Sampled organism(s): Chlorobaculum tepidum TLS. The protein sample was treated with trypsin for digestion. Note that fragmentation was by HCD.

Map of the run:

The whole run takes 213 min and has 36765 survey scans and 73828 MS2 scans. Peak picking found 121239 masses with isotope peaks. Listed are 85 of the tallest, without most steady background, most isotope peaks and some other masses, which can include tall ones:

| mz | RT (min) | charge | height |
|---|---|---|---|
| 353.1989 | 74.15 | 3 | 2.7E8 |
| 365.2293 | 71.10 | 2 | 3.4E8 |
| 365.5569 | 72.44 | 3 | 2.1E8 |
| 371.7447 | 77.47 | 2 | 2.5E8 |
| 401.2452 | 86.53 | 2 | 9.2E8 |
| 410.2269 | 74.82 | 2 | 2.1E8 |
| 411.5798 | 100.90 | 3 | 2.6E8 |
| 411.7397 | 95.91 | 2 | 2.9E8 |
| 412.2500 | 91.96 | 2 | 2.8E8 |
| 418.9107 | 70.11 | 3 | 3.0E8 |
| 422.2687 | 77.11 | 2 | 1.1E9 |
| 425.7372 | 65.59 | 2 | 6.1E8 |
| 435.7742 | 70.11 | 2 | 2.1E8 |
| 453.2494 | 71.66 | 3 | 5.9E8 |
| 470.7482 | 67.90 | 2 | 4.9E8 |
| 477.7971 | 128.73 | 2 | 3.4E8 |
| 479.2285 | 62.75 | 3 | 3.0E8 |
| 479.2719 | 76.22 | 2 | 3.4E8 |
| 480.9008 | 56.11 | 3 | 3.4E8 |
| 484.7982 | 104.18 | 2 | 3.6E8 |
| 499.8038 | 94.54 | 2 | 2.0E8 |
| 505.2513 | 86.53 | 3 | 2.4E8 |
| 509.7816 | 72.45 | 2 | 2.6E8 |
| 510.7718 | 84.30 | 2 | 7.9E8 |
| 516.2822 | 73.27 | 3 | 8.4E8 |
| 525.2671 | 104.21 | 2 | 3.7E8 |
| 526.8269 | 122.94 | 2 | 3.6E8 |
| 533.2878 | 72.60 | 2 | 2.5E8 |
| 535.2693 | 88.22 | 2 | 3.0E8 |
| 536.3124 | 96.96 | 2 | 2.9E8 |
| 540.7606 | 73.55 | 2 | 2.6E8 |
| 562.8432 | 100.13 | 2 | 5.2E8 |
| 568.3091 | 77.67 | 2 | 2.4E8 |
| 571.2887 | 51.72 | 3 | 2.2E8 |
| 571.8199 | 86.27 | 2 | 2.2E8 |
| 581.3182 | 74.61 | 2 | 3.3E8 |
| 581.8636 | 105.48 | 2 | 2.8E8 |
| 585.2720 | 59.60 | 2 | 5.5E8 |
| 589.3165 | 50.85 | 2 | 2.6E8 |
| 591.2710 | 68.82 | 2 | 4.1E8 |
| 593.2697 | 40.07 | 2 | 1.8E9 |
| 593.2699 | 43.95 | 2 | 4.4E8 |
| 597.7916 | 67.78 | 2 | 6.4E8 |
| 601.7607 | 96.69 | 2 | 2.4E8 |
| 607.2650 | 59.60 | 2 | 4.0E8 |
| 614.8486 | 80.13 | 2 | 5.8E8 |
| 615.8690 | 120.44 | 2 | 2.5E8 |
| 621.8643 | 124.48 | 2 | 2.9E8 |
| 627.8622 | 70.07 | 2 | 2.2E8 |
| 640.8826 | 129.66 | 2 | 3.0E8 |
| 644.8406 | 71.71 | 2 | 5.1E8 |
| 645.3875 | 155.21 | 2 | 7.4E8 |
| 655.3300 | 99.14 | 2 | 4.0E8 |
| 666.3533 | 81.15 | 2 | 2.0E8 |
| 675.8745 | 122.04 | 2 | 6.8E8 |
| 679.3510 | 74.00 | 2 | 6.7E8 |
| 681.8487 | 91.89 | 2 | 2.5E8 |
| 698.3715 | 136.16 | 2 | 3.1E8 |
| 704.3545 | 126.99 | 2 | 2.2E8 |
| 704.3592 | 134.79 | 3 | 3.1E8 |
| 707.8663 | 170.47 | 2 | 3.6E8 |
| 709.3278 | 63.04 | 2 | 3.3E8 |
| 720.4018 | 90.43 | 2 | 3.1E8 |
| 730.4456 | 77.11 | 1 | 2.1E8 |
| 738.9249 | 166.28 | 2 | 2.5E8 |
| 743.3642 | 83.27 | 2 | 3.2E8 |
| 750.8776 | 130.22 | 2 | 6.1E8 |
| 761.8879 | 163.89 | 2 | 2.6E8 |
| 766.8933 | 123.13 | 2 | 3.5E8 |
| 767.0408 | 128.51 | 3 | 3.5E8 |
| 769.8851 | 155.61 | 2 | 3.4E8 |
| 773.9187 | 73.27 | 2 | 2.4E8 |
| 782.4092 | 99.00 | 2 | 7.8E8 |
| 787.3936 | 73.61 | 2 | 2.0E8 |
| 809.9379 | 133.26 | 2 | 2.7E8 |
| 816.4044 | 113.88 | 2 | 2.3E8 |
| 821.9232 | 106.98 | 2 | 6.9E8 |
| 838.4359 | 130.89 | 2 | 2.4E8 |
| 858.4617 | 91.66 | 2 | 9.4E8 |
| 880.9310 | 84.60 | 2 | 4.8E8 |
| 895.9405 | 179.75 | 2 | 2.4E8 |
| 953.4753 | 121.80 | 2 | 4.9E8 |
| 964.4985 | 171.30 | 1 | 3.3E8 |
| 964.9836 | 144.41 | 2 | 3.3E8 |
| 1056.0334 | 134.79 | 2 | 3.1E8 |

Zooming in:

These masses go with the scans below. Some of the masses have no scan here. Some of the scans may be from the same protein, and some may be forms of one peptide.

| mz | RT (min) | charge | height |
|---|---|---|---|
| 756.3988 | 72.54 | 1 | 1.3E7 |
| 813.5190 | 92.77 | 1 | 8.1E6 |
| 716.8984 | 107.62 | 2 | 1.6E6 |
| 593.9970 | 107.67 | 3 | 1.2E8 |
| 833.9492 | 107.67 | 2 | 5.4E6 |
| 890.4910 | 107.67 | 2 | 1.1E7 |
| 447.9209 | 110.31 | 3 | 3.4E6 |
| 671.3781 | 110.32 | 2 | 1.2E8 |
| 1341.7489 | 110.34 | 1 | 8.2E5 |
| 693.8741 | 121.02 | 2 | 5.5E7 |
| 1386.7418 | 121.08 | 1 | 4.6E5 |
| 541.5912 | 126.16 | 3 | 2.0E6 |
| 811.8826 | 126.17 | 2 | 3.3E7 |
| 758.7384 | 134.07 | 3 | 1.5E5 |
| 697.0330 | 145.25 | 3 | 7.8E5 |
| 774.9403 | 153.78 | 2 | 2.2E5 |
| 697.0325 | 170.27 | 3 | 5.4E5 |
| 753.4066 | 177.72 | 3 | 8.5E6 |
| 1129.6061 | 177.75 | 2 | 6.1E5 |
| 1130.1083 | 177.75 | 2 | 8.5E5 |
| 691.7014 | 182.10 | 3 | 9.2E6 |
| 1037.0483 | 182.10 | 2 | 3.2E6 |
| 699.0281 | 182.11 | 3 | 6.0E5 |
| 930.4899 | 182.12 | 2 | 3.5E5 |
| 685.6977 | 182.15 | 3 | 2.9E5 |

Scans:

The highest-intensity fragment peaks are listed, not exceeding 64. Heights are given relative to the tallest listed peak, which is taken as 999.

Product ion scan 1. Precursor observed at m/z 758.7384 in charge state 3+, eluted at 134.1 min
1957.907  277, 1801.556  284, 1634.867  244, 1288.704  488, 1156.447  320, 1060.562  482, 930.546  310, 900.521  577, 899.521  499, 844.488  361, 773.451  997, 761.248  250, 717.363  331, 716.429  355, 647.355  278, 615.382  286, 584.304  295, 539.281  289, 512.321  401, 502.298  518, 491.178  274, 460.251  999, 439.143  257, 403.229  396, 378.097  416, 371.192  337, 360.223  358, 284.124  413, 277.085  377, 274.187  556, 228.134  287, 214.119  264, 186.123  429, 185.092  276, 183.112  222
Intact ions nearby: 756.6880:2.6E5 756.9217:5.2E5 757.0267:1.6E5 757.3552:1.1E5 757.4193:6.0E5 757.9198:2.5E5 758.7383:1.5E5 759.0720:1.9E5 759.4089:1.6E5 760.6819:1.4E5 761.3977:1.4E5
Interpretation: GKNVLLVDDM[Oxidation]IDTAGTIVNAAK
Estimated probability: 90%
Not ruled out: none
Protein: Ribose-phosphate pyrophosphokinase (prs, Q8KCQ2)
Annotation:
b2+ 186.123
int(DDM[Oxidation]) 378.097
y4+ 403.229
int(DDM[Oxidation]I) 491.178
y5+ 502.298
b5+ 512.321
y6+ 615.382
y7+ 716.429
y8+ 773.451
y9+ 844.488
y11+ 1060.562

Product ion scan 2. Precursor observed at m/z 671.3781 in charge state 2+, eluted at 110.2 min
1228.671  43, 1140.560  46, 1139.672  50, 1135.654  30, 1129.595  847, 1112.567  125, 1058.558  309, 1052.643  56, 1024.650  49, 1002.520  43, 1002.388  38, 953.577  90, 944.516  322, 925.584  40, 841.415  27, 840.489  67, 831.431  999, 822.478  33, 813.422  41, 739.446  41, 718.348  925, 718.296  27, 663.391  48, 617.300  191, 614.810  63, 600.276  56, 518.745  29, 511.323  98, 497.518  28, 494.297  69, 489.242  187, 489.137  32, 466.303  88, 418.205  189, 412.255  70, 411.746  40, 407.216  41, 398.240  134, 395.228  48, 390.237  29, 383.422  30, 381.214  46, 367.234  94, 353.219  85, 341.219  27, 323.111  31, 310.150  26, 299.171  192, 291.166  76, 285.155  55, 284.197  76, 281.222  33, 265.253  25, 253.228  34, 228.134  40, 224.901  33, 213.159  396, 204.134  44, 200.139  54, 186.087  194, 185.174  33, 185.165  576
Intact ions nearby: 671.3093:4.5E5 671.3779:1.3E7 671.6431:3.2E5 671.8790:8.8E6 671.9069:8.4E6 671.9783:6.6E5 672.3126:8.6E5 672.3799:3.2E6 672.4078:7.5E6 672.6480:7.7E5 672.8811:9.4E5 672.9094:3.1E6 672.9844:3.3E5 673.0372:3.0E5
Interpretation: LVANLLTQAGADR
Estimated probability: 99%
Not ruled out: none
Protein: Ribose-phosphate pyrophosphokinase (prs, Q8KCQ2)
Annotation:
a2+ 185.165
int(AN) 186.087
int(NL-CO) 200.139
b2+ 213.159
int(NL) 228.134
b3+ 284.197
int(VAN) 285.155
int(ANL) 299.171
int(NLL) 341.219
b4-NH3+ 381.214
b4+ 398.240
y8-H2O++ 407.216
int(ANLL) 412.255
y4+ 418.205
y5+ 489.242
b5-NH3+ 494.297
b5+ 511.323
y6-NH3+ 600.276
y6+ 617.300
y7+ 718.348
y8-H2O+ 813.422
y8+ 831.431
y9+ 944.516
y10+ 1058.558
y11-NH3+ 1112.567
y11+ 1129.595
y12+ 1228.671
Looks chimeric with: RLVSSPVTLVSGK, 2+, precursor 671.91. Ions: y2+ 204.134, y3+ 291.166, y4+ 390.237, b7+ 739.446, b8+ 840.489, b9+ 953.577, b10+ 1052.643, b11+ 1139.672

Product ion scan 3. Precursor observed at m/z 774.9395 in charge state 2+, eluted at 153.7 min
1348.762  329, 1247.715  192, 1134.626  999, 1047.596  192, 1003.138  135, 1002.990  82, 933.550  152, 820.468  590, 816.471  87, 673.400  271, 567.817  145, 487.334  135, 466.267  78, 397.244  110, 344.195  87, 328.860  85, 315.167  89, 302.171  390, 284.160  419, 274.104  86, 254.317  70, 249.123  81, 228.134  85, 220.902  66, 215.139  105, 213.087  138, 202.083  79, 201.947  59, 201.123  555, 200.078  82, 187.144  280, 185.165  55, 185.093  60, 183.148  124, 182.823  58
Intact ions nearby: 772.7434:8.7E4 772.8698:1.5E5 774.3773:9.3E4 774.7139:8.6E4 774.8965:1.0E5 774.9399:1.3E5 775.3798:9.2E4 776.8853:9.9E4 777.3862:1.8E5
Interpretation: TVTISNLFGEAIKR
Estimated probability: 99%
Not ruled out: none
Protein: Ribose-phosphate pyrophosphokinase (prs, Q8KCQ2)
Annotation:
int(TI-CO) 187.144
b2+ 201.123
int(SN) 202.083
int(TI) 215.139
int(NL) 228.134
b3-H2O+ 284.160
b3+ 302.171
int(ISN) 315.167
b4-H2O+ 397.244
y4+ 487.334
y10++ 567.817
y6+ 673.400
y7+ 820.468
y8+ 933.550
y9+ 1047.596
y10+ 1134.626
y11+ 1247.715
y12+ 1348.762

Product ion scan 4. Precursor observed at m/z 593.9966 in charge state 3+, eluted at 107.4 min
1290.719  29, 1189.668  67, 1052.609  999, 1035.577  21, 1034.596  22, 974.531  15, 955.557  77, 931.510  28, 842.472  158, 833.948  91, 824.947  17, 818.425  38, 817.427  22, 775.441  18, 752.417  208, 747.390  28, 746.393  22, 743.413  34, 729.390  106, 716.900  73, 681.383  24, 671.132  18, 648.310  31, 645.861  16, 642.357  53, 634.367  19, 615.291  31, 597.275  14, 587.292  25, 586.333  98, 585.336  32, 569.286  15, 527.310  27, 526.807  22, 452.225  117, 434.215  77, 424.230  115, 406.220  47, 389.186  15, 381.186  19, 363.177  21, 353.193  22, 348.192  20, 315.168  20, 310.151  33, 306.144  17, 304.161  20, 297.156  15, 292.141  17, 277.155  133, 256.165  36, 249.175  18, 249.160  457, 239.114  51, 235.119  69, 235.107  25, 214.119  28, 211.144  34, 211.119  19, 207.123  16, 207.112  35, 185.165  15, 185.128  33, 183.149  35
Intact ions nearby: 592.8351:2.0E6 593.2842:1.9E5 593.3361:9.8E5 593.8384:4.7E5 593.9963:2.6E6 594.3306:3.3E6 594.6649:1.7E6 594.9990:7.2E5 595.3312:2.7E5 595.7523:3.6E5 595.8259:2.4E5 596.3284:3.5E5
Interpretation: IYAAATHPILSGPAIER
Estimated probability: 99%
Not ruled out: none
Protein: Ribose-phosphate pyrophosphokinase (prs, Q8KCQ2)
Annotation:
int(PI-CO) 183.149
int(AI) 185.128
int(YA-CO) 207.112
int(HP-CO) 207.123
int(TH-CO) 211.119
int(PI) 211.144
int(AAA) 214.119
int(YA) 235.107
int(HP) 235.119
int(TH) 239.114
a2+ 249.160
b2+ 277.155
int(ATH-H2O) 292.141
y2+ 304.161
int(YAA) 306.144
int(ATH) 310.151
int(AAAT) 315.168
b3+ 348.192
int(AATH) 381.186
y10++ 526.807
y10++ M+1 527.310
y5+ 585.336
y11-H2O++ 586.333
y6+ 642.357
y12++ 645.861
y13++ 681.383
y14++ 716.900
y7+ 729.390
y15-H2O++ 743.413
y15++ 752.417
y16-H2O++ 824.947
y16++ 833.948
y8+ 842.472
y9+ 955.557
y10-H2O+ 1034.596
y10-NH3+ 1035.577
y10+ 1052.609
y11+ 1189.668
y12+ 1290.719

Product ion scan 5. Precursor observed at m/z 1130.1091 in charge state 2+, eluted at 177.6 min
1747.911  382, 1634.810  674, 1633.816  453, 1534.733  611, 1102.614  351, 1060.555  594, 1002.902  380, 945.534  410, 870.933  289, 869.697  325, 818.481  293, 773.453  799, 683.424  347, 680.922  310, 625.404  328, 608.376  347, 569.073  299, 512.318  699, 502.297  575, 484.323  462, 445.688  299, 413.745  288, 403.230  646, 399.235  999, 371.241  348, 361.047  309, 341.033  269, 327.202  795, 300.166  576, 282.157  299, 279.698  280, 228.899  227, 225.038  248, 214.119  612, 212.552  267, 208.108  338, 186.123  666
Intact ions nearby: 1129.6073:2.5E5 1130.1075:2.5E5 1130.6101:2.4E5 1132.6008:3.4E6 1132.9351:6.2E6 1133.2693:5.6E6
Interpretation: GKNVLLVDDMIDTAGTIVNAAK as its M+1 isotope
Estimated probability: 99%
Not ruled out: none
Protein: Ribose-phosphate pyrophosphokinase (prs, Q8KCQ2)
Annotation:
b2+ 186.123
int(NV) 214.119
b3-H2O+ 282.157
b3+ 300.166
int(NVL) 327.202
a4+ 371.241
b4+ 399.235
y4+ 403.230
a5+ 484.323
y5+ 502.297
b5+ 512.318
b6-NH3+ 608.376
b6+ 625.404
y8+ 773.453
y10+ 945.534
y11+ 1060.555
y15+ 1534.733
y16+ 1633.816
y16+ M+1 1634.810

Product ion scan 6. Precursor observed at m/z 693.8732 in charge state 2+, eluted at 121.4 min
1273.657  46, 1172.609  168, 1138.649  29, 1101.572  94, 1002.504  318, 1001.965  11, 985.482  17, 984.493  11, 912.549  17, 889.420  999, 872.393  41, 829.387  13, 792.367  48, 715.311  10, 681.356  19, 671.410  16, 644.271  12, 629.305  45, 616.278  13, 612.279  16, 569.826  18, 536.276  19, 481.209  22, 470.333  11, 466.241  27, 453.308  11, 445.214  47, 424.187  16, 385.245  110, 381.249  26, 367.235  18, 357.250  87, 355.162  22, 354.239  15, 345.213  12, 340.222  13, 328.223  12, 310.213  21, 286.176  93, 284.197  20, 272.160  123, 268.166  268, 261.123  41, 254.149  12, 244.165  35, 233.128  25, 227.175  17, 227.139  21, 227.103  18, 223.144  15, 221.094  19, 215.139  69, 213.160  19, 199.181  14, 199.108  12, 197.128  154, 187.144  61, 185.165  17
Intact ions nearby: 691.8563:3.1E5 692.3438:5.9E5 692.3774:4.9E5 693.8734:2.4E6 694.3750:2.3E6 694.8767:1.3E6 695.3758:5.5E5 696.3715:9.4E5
Interpretation: ITAVLPYYGYAR
Estimated probability: 99%
Not ruled out: none
Protein: Ribose-phosphate pyrophosphokinase (prs, Q8KCQ2)
Annotation:
int(VL-CO) 185.165
a2+ 187.144
b2-H2O+ 197.128
int(VL) 213.160
b2+ 215.139
int(YG) 221.094
int(PY-CO) 233.128
int(TAV-H2O) 254.149
int(PY) 261.123
b3-H2O+ 268.166
int(TAV) 272.160
int(AVL) 284.197
b3+ 286.176
int(VLP) 310.213
a4+ 357.250
b4-H2O+ 367.235
int(AVLP) 381.249
b4+ 385.245
int(PYY) 424.187
y7++ 445.214
y4+ 466.241
int(PYYG) 481.209
y5-NH3+ 612.279
y5+ 629.305
int(PYYGY) 644.271
int(PYYGYA) 715.311
y6+ 792.367
y7-NH3+ 872.393
y7+ 889.420
y8-NH3+ 985.482
y8+ 1002.504
y9+ 1101.572
y10+ 1172.609
y11+ 1273.657

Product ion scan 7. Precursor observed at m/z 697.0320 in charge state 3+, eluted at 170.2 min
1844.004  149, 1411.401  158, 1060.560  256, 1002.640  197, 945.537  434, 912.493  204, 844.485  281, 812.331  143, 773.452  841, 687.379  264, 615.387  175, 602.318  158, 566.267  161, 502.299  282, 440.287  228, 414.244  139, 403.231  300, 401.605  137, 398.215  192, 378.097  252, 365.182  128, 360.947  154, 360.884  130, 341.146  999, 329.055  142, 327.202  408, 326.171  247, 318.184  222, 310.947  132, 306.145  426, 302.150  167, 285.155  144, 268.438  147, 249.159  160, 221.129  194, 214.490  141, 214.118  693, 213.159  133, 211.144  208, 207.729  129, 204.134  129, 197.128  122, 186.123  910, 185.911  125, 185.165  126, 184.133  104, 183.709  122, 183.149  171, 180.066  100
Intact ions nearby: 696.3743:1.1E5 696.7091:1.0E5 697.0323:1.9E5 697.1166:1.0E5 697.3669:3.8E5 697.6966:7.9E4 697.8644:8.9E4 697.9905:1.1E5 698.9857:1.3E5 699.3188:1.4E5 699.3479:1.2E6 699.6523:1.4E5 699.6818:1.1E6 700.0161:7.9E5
Relative to scan 1, the neutral mass is about 185.12 Da lighter. Recurring here: scan 1's y4+, y5+, y6+, y8+, y9+ and y11+. Shifted by that mass: scan 1's b5+ to 327.202 (b3+ here).
Interpretation: NVLLVDDM[Oxidation]IDTAGTIVNAAK
Estimated probability: 99%
Not ruled out: none
Protein: Ribose-phosphate pyrophosphokinase (prs, Q8KCQ2)
Annotation:
int(VL-CO) 185.165
a2+ 186.123
int(VL) 213.159
b2+ 214.118
int(VNA) 285.155
b3+ 327.202
int(DDM[Oxidation]) 378.097
y4+ 403.231
b4+ 440.287
y5+ 502.299
y6+ 615.387
y8+ 773.452
y9+ 844.485
y10+ 945.537
y11+ 1060.560

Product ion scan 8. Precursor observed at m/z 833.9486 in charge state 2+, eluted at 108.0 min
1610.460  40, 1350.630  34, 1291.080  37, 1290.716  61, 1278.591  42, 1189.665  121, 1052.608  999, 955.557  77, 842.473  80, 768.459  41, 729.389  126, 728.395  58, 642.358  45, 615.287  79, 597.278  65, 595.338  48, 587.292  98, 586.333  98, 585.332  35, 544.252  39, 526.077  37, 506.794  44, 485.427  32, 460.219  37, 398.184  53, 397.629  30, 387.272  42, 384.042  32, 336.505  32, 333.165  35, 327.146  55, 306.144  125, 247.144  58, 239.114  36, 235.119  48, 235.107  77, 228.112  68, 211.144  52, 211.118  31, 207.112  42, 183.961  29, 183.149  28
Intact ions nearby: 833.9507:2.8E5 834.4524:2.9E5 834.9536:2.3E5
Relative to scan 4, this peptide measures about 113.09 Da lighter. The two peak together, so the shorter may have broken off the longer in the ion source. Shared peaks include scan 4's y5+, y6+, y7+, y8+, y9+, y10+, y11+ and y12+. Moved by the same mass: scan 4's b3+ to 235.107 (b2+ here).
Interpretation: YAAATHPILSGPAIER
Estimated probability: 99%
Not ruled out: none
Protein: Ribose-phosphate pyrophosphokinase (prs, Q8KCQ2)
Annotation:
int(PI-CO) 183.149
a2+ 207.112
int(TH-CO) 211.118
int(PI) 211.144
b2+ 235.107
int(HP) 235.119
int(TH) 239.114
b3+ 306.144
b5-H2O+ 460.219
y5+ 585.332
y11-H2O++ 586.333
a6+ 587.292
y11++ 595.338
b6-H2O+ 597.278
b6+ 615.287
y6+ 642.358
y7+ 729.389
y8+ 842.473
y9+ 955.557
y10+ 1052.608
y11+ 1189.665
y12+ 1290.716

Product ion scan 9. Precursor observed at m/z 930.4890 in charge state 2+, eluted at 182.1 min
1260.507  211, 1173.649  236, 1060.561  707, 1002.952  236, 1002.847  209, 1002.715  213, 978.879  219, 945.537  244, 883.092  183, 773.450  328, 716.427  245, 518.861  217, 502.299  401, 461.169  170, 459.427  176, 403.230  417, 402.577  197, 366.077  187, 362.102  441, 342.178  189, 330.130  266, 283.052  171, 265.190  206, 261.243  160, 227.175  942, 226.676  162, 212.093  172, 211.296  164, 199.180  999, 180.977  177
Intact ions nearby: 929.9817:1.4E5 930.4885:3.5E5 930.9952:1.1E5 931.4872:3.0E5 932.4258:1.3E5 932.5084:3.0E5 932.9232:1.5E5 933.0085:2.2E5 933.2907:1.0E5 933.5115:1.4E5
Compared with scan 7, the neutral mass is about 229.11 Da lighter. Shared peaks include that scan's y4+, y5+, y8+, y10+ and y11+.
Interpretation: LLVDDMIDTAGTIVNAAK
Estimated probability: 90%
Not ruled out: none
Protein: Ribose-phosphate pyrophosphokinase (prs, Q8KCQ2)
Annotation:
a2+ 199.180
b2+ 227.175
int(VDD) 330.130
int(DDM) 362.102
y4+ 403.230
int(VDDM) 461.169
y5+ 502.299
y7+ 716.427
y8+ 773.450
y10+ 945.537
y11+ 1060.561
y12+ 1173.649

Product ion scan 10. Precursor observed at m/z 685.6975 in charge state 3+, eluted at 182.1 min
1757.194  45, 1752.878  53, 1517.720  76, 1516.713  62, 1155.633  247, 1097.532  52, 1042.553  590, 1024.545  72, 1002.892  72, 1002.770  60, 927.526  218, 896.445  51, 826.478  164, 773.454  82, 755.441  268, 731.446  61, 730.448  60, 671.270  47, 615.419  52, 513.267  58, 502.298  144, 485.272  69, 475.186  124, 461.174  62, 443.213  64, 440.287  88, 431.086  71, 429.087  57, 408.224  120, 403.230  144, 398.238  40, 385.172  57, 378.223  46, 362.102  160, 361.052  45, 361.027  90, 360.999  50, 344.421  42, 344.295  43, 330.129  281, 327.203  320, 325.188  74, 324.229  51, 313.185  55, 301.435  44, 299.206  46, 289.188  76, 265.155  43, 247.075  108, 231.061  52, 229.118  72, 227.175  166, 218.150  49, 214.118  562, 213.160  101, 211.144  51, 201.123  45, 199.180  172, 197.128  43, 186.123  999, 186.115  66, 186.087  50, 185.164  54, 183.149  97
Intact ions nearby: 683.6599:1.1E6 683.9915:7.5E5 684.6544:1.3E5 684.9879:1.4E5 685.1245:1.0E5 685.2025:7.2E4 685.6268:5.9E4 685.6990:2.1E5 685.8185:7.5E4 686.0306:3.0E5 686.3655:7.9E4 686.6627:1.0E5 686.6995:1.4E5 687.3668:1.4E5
Against scan 7, this peptide measures about 34.00 Da lighter. Recurring here: that scan's b2+, b3+, b4+, y4+ and y5+.
Interpretation: NVLLVDDMIDTAGT[Dehydrated]IVNAAK
Estimated probability: 80%
Not ruled out: none
Protein: Ribose-phosphate pyrophosphokinase (prs, Q8KCQ2), if the peptide is right
Annotation:
int(VL-CO) 185.164
int(NA) 186.087
a2+ 186.123
int(T[Dehydrated]I) 197.128
int(LL-CO) 199.180
y2-NH3+ 201.123
int(VL) 213.160
b2+ 214.118
y2+ 218.150
int(LL) 227.175
int(ID) 229.118
int(DD) 231.061
int(DM) 247.075
y3+ 289.188
a3+ 299.206
int(AGT[Dehydrated]I) 325.188
b3+ 327.203
int(VDD) 330.129
int(DDM) 362.102
y8++ 378.223
int(IVNA) 398.238
y4+ 403.230
b4+ 440.287
int(LVDD) 443.213
int(DDMI) 475.186
y5-NH3+ 485.272
y5+ 502.298
y11-NH3++ 513.267
y8+ 755.441
y9+ 826.478
y10+ 927.526
y11-H2O+ 1024.545
y11+ 1042.553
y12+ 1155.633

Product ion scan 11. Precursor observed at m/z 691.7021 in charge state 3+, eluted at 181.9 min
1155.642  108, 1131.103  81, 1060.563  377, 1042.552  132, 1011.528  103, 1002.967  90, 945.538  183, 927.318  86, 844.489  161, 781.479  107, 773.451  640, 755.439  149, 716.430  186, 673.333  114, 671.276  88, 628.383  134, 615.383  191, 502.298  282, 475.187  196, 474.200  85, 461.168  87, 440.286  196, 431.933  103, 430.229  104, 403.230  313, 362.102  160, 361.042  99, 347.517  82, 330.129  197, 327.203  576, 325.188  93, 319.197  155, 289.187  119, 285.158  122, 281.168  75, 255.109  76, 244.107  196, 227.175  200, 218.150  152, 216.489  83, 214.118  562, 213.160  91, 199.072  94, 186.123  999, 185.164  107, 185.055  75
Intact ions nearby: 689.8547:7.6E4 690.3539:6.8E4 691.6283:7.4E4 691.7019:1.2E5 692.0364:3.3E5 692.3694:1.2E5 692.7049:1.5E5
Compared with scan 7, this peptide measures about 15.99 Da lighter. The peaks in common include that scan's b4+, y4+, y5+, y6+, y8+, y9+, y10+ and y11+.
Interpretation: NVLLVDDMIDTAGTIVNAAK
Estimated probability: 99%
Not ruled out: none
Protein: Ribose-phosphate pyrophosphokinase (prs, Q8KCQ2)
Annotation:
int(VL-CO) 185.164
a2+ 186.123
int(VL) 213.160
b2+ 214.118
y2+ 218.150
int(LL) 227.175
int(VNA) 285.158
y3+ 289.187
b3+ 327.203
int(VDD) 330.129
int(DDM) 362.102
y4+ 403.230
b4+ 440.286
int(VDDM) 461.168
int(DDMI) 475.187
y5+ 502.298
y6+ 615.383
y7+ 716.430
y8-H2O+ 755.439
y8+ 773.451
y9+ 844.489
y10+ 945.538
y11-H2O+ 1042.552
y11+ 1060.563
y12-H2O+ 1155.642

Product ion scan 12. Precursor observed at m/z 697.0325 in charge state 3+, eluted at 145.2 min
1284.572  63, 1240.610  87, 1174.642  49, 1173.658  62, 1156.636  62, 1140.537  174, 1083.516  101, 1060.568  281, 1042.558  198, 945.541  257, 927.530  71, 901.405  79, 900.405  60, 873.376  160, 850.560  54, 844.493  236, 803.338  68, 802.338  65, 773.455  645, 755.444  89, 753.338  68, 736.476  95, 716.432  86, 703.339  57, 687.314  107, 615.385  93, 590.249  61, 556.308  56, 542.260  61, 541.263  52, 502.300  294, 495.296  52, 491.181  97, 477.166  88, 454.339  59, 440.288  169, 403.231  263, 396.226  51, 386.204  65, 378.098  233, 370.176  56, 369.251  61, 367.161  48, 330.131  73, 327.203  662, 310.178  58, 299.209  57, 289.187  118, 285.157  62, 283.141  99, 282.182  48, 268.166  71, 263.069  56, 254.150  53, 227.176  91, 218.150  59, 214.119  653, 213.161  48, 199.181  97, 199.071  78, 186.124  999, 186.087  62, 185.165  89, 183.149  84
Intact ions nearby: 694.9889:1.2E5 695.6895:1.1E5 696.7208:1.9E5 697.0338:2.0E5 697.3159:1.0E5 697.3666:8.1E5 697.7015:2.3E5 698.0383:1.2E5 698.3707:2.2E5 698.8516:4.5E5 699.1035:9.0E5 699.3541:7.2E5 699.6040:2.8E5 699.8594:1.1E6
The same precursor as scan 7, but 25 min earlier. Recurring here: that scan's b4+, y4+, y5+, y6+, y8+, y9+, y10+ and y11+.
Interpretation: NVLLVDDM[Oxidation]IDTAGTIVNAAK
Estimated probability: 99%
Not ruled out: none
Protein: Ribose-phosphate pyrophosphokinase (prs, Q8KCQ2)
Annotation:
int(VL-CO) 185.165
int(NA) 186.087
a2+ 186.124
int(LL-CO) 199.181
int(VL) 213.161
b2+ 214.119
y2+ 218.150
int(LL) 227.176
int(DM[Oxidation]) 263.069
int(VNA) 285.157
y3+ 289.187
a3+ 299.209
b3-NH3+ 310.178
b3+ 327.203
int(VDD) 330.131
int(DDM[Oxidation]) 378.098
y4-NH3+ 386.204
y4+ 403.231
b4+ 440.288
int(VDDM[Oxidation]) 477.166
int(DDM[Oxidation]I) 491.181
y5+ 502.300
y6+ 615.385
y7+ 716.432
y8-H2O+ 755.444
y8+ 773.455
y9+ 844.493
y10-H2O+ 927.530
y10+ 945.541
y11-H2O+ 1042.558
y11+ 1060.568
y12+ 1173.658

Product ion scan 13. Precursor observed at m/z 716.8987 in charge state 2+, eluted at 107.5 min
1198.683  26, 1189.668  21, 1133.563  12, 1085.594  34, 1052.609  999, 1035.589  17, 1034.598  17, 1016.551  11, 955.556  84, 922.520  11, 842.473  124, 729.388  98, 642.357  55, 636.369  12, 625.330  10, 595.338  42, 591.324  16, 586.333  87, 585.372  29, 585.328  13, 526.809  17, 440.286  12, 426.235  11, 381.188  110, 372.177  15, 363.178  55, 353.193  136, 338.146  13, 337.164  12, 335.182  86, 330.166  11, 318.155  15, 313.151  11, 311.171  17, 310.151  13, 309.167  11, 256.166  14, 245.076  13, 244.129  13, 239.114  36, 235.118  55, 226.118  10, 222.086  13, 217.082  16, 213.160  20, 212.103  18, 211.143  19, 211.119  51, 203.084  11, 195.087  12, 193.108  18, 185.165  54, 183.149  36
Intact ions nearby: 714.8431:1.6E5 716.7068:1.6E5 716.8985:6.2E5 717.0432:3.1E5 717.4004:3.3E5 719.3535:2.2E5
Compared with scan 8, this peptide measures about 234.10 Da lighter. Recurring here: that scan's y6+, y7+, y8+, y9+, y10+, y11+ and y11++. Moved by the same mass: that scan's b6+ to 381.188 (b4+ here).
Interpretation: AATHPILSGPAIER
Estimated probability: 99%
Not ruled out: none
Protein: Ribose-phosphate pyrophosphokinase (prs, Q8KCQ2)
Annotation:
int(PI-CO) 183.149
int(TH-CO) 211.119
int(PI) 211.143
b3-H2O+ 226.118
int(HP) 235.118
int(TH) 239.114
b3+ 244.129
int(ATH) 310.151
int(SGPA) 313.151
a4+ 353.193
b4-H2O+ 363.178
b4+ 381.188
y10++ 526.809
y11-H2O++ 586.333
b6+ 591.324
y11++ 595.338
y6-NH3+ 625.330
y6+ 642.357
y7+ 729.388
y8+ 842.473
y9+ 955.556
b11+ 1016.551
y10-H2O+ 1034.598
y10-NH3+ 1035.589
y10+ 1052.609
y11+ 1189.668

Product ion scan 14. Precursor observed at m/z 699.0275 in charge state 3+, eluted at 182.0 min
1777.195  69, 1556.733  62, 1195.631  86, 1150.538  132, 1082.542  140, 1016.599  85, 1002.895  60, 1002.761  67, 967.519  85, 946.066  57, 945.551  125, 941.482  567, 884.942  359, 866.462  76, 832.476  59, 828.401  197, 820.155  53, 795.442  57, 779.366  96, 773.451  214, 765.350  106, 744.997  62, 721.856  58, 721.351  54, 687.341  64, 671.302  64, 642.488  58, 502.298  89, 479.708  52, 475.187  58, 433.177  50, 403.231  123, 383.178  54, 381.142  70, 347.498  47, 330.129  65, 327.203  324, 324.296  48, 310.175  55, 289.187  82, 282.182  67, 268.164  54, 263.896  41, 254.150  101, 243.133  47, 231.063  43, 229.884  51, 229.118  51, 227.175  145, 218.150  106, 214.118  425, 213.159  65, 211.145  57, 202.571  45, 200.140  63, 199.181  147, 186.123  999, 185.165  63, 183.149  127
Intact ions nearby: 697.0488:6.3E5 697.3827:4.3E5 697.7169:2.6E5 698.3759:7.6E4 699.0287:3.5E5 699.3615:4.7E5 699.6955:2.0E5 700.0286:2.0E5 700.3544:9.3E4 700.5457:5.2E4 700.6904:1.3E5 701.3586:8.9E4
Against scan 11, this peptide measures about 21.98 Da heavier. Recurring here: that scan's b2+, b3+, y2+, y3+, y4+, y5+ and y8+. Shifted by that mass: scan 11's y11+ to 1082.542.
Interpretation: NVLLVDDMIDTAGTIVNAAK with a sodium ion in place of a proton (+21.982 Da) (unlocalised)
Estimated probability: 90%
Not ruled out: none
Protein: Ribose-phosphate pyrophosphokinase (prs, Q8KCQ2)
Annotation:
int(VL-CO) 185.165
a2+ 186.123
int(LL-CO) 199.181
y2-H2O+ 200.140
int(VL) 213.159
b2+ 214.118
y2+ 218.150
int(LL) 227.175
int(DD) 231.063
y3+ 289.187
b3-NH3+ 310.175
b3+ 327.203
int(VDD) 330.129
y4+ 403.231
int(DDMI) 475.187
y5+ 502.298
y14++ 721.351
y14++ M+1 721.856
y8+ 773.451
y16++ 828.401
y17++ 884.942
y18++ 941.482
y11+ 1082.542
b10+ 1150.538
y12+ 1195.631
y15+ 1556.733

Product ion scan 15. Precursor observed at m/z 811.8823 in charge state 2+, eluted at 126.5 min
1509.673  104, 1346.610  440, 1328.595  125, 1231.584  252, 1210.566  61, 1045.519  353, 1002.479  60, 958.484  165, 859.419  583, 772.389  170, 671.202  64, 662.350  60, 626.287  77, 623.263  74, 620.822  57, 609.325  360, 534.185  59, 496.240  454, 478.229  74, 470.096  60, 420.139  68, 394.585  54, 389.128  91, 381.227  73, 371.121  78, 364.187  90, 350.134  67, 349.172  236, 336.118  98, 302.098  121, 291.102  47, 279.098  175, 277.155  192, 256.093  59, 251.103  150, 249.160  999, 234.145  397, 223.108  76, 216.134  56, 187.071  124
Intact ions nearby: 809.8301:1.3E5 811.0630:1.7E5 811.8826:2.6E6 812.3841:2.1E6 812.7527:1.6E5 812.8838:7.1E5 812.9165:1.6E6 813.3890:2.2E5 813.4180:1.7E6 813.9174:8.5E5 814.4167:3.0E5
Interpretation: IYDGESVSYLFDSK
Estimated probability: 99%
Not ruled out: none
Protein: Ribose-phosphate pyrophosphokinase (prs, Q8KCQ2)
Annotation:
int(GE) 187.071
y2-H2O+ 216.134
int(SY-CO) 223.108
y2+ 234.145
a2+ 249.160
int(SY) 251.103
b2+ 277.155
int(YD) 279.098
int(DGE) 302.098
int(YDG) 336.118
y3+ 349.172
int(FDS) 350.134
a3+ 364.187
int(DGES) 389.128
y4-H2O+ 478.229
y4+ 496.240
y5+ 609.325
y6+ 772.389
y7+ 859.419
y8+ 958.484
y9+ 1045.519
y11+ 1231.584
y12-H2O+ 1328.595
y12+ 1346.610
y13+ 1509.673

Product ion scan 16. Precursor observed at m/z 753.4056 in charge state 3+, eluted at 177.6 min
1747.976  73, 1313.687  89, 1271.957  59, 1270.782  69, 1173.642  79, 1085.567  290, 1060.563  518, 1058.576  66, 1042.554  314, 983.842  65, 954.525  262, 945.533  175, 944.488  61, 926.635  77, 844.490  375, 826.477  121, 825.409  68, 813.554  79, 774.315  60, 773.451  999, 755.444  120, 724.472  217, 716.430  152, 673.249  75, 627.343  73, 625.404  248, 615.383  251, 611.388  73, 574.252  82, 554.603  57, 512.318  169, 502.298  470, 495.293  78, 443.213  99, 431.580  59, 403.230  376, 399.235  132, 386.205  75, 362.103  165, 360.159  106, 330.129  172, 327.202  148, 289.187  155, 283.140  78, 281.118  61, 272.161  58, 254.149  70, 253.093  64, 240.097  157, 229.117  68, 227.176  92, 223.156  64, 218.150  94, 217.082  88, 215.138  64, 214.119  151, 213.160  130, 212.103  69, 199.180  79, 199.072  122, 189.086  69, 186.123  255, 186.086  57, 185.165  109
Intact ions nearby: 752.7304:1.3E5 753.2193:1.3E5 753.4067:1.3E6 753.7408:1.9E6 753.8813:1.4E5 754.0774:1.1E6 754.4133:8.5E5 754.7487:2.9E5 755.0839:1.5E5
Against scan 1, the neutral mass is about 16.00 Da lighter. Shared peaks include scan 1's b5+, y4+, y5+, y6+, y7+, y8+, y9+ and y11+.
Interpretation: GKNVLLVDDMIDTAGTIVNAAK
Estimated probability: 99%
Not ruled out: none
Protein: Ribose-phosphate pyrophosphokinase (prs, Q8KCQ2)
Annotation:
int(VL-CO) 185.165
int(NA) 186.086
b2+ 186.123
int(DT-CO) 189.086
int(DT-H2O) 199.072
int(LL-CO) 199.180
int(VL) 213.160
int(NV) 214.119
int(TI) 215.138
int(DT) 217.082
y2+ 218.150
int(LL) 227.176
int(ID) 229.117
y3-NH3+ 272.161
b3-NH3+ 283.140
y3+ 289.187
int(NVL) 327.202
int(VDD) 330.129
int(DMI) 360.159
int(DDM) 362.103
y4-NH3+ 386.205
b4+ 399.235
y4+ 403.230
int(LVDD) 443.213
b5-NH3+ 495.293
y5+ 502.298
b5+ 512.318
y6+ 615.383
b6+ 625.404
y7+ 716.430
b7+ 724.472
y8-H2O+ 755.444
y8+ 773.451
y9-H2O+ 826.477
y9+ 844.490
y10+ 945.533
b9+ 954.525
y11-H2O+ 1042.554
y11+ 1060.563
b10+ 1085.567
y12+ 1173.642
b12+ 1313.687

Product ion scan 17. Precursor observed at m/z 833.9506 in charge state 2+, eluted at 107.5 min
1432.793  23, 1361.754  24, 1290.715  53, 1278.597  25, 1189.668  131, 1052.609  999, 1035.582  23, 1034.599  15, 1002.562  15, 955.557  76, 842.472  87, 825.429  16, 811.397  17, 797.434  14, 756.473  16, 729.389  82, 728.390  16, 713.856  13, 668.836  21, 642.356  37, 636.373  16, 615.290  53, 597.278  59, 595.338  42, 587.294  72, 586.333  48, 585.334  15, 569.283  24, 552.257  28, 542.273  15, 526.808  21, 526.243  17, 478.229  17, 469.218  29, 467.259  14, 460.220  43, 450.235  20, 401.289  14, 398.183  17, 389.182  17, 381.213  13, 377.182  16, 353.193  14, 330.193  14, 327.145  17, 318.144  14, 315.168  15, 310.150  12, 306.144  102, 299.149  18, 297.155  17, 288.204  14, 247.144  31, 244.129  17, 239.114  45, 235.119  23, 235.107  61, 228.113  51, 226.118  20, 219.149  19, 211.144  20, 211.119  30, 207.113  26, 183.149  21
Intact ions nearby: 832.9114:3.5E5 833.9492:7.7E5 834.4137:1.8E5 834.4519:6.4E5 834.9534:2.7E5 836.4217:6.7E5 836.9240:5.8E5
The same precursor as scan 8. Shared peaks include that scan's y6+, y7+, y8+, y9+, y10+, y11+, y11++ and y12+.
Interpretation: YAAATHPILSGPAIER
Estimated probability: 99%
Not ruled out: none
Protein: Ribose-phosphate pyrophosphokinase (prs, Q8KCQ2)
Annotation:
int(PI-CO) 183.149
a2+ 207.113
int(TH-CO) 211.119
int(PI) 211.144
int(GPA) 226.118
b2+ 235.107
int(HP) 235.119
int(TH) 239.114
int(AAT) 244.129
b3+ 306.144
int(ATH) 310.150
int(AAAT) 315.168
b4+ 377.182
a5+ 450.235
b5-H2O+ 460.220
b5+ 478.229
y10++ 526.808
y5+ 585.334
y11-H2O++ 586.333
a6+ 587.294
y11++ 595.338
b6-H2O+ 597.278
b6+ 615.290
y6+ 642.356
y7+ 729.389
a8+ 797.434
b8+ 825.429
y8+ 842.472
y9+ 955.557
y10-H2O+ 1034.599
y10-NH3+ 1035.582
y10+ 1052.609
y11+ 1189.668
y12+ 1290.715
y13+ 1361.754
y14+ 1432.793

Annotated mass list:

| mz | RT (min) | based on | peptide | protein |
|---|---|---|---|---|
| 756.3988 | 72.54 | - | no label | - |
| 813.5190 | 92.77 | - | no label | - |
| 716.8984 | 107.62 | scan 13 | AATHPILSGPAIER | prs |
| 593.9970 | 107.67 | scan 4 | IYAAATHPILSGPAIER | prs |
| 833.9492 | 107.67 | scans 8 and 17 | YAAATHPILSGPAIER | prs |
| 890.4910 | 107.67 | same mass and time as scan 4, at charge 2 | IYAAATHPILSGPAIER | prs |
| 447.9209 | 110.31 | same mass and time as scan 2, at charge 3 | LVANLLTQAGADR | prs |
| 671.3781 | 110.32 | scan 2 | LVANLLTQAGADR | prs |
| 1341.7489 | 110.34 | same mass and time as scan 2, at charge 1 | LVANLLTQAGADR | prs |
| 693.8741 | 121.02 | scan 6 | ITAVLPYYGYAR | prs |
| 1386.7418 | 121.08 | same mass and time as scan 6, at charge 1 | ITAVLPYYGYAR | prs |
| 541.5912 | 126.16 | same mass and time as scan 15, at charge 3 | IYDGESVSYLFDSK | prs |
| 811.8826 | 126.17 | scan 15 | IYDGESVSYLFDSK | prs |
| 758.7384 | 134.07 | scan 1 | GKNVLLVDDM[Oxidation]IDTAGTIVNAAK | prs |
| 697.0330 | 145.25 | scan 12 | NVLLVDDM[Oxidation]IDTAGTIVNAAK | prs |
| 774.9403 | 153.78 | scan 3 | TVTISNLFGEAIKR | prs |
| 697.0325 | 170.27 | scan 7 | NVLLVDDM[Oxidation]IDTAGTIVNAAK | prs |
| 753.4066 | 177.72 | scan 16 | GKNVLLVDDMIDTAGTIVNAAK | prs |
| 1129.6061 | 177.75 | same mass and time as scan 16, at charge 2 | GKNVLLVDDMIDTAGTIVNAAK | prs |
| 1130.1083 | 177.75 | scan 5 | GKNVLLVDDMIDTAGTIVNAAK as its M+1 isotope | prs |
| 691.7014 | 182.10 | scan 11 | NVLLVDDMIDTAGTIVNAAK | prs |
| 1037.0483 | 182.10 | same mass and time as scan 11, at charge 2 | NVLLVDDMIDTAGTIVNAAK | prs |
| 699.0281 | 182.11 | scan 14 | NVLLVDDMIDTAGTIVNAAK with a sodium ion in place of a proton (+21.982 Da) (unlocalised) | prs |
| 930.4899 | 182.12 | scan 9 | LLVDDMIDTAGTIVNAAK | prs |
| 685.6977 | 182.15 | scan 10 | NVLLVDDMIDTAGT[Dehydrated]IVNAAK (uncertain) | prs, if the peptide is right |

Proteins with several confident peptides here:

- Scans 1, 2, 3, 4, 5, 6, 7, 8, 9, 11, 12, 13, 14, 15, 16 and 17: 10 peptides of Ribose-phosphate pyrophosphokinase (prs, Q8KCQ2). These scans cover residues 85-96, 111-123, 212-233, 243-259 and 286-313 of its 323 residues. Scan 10 may belong here too.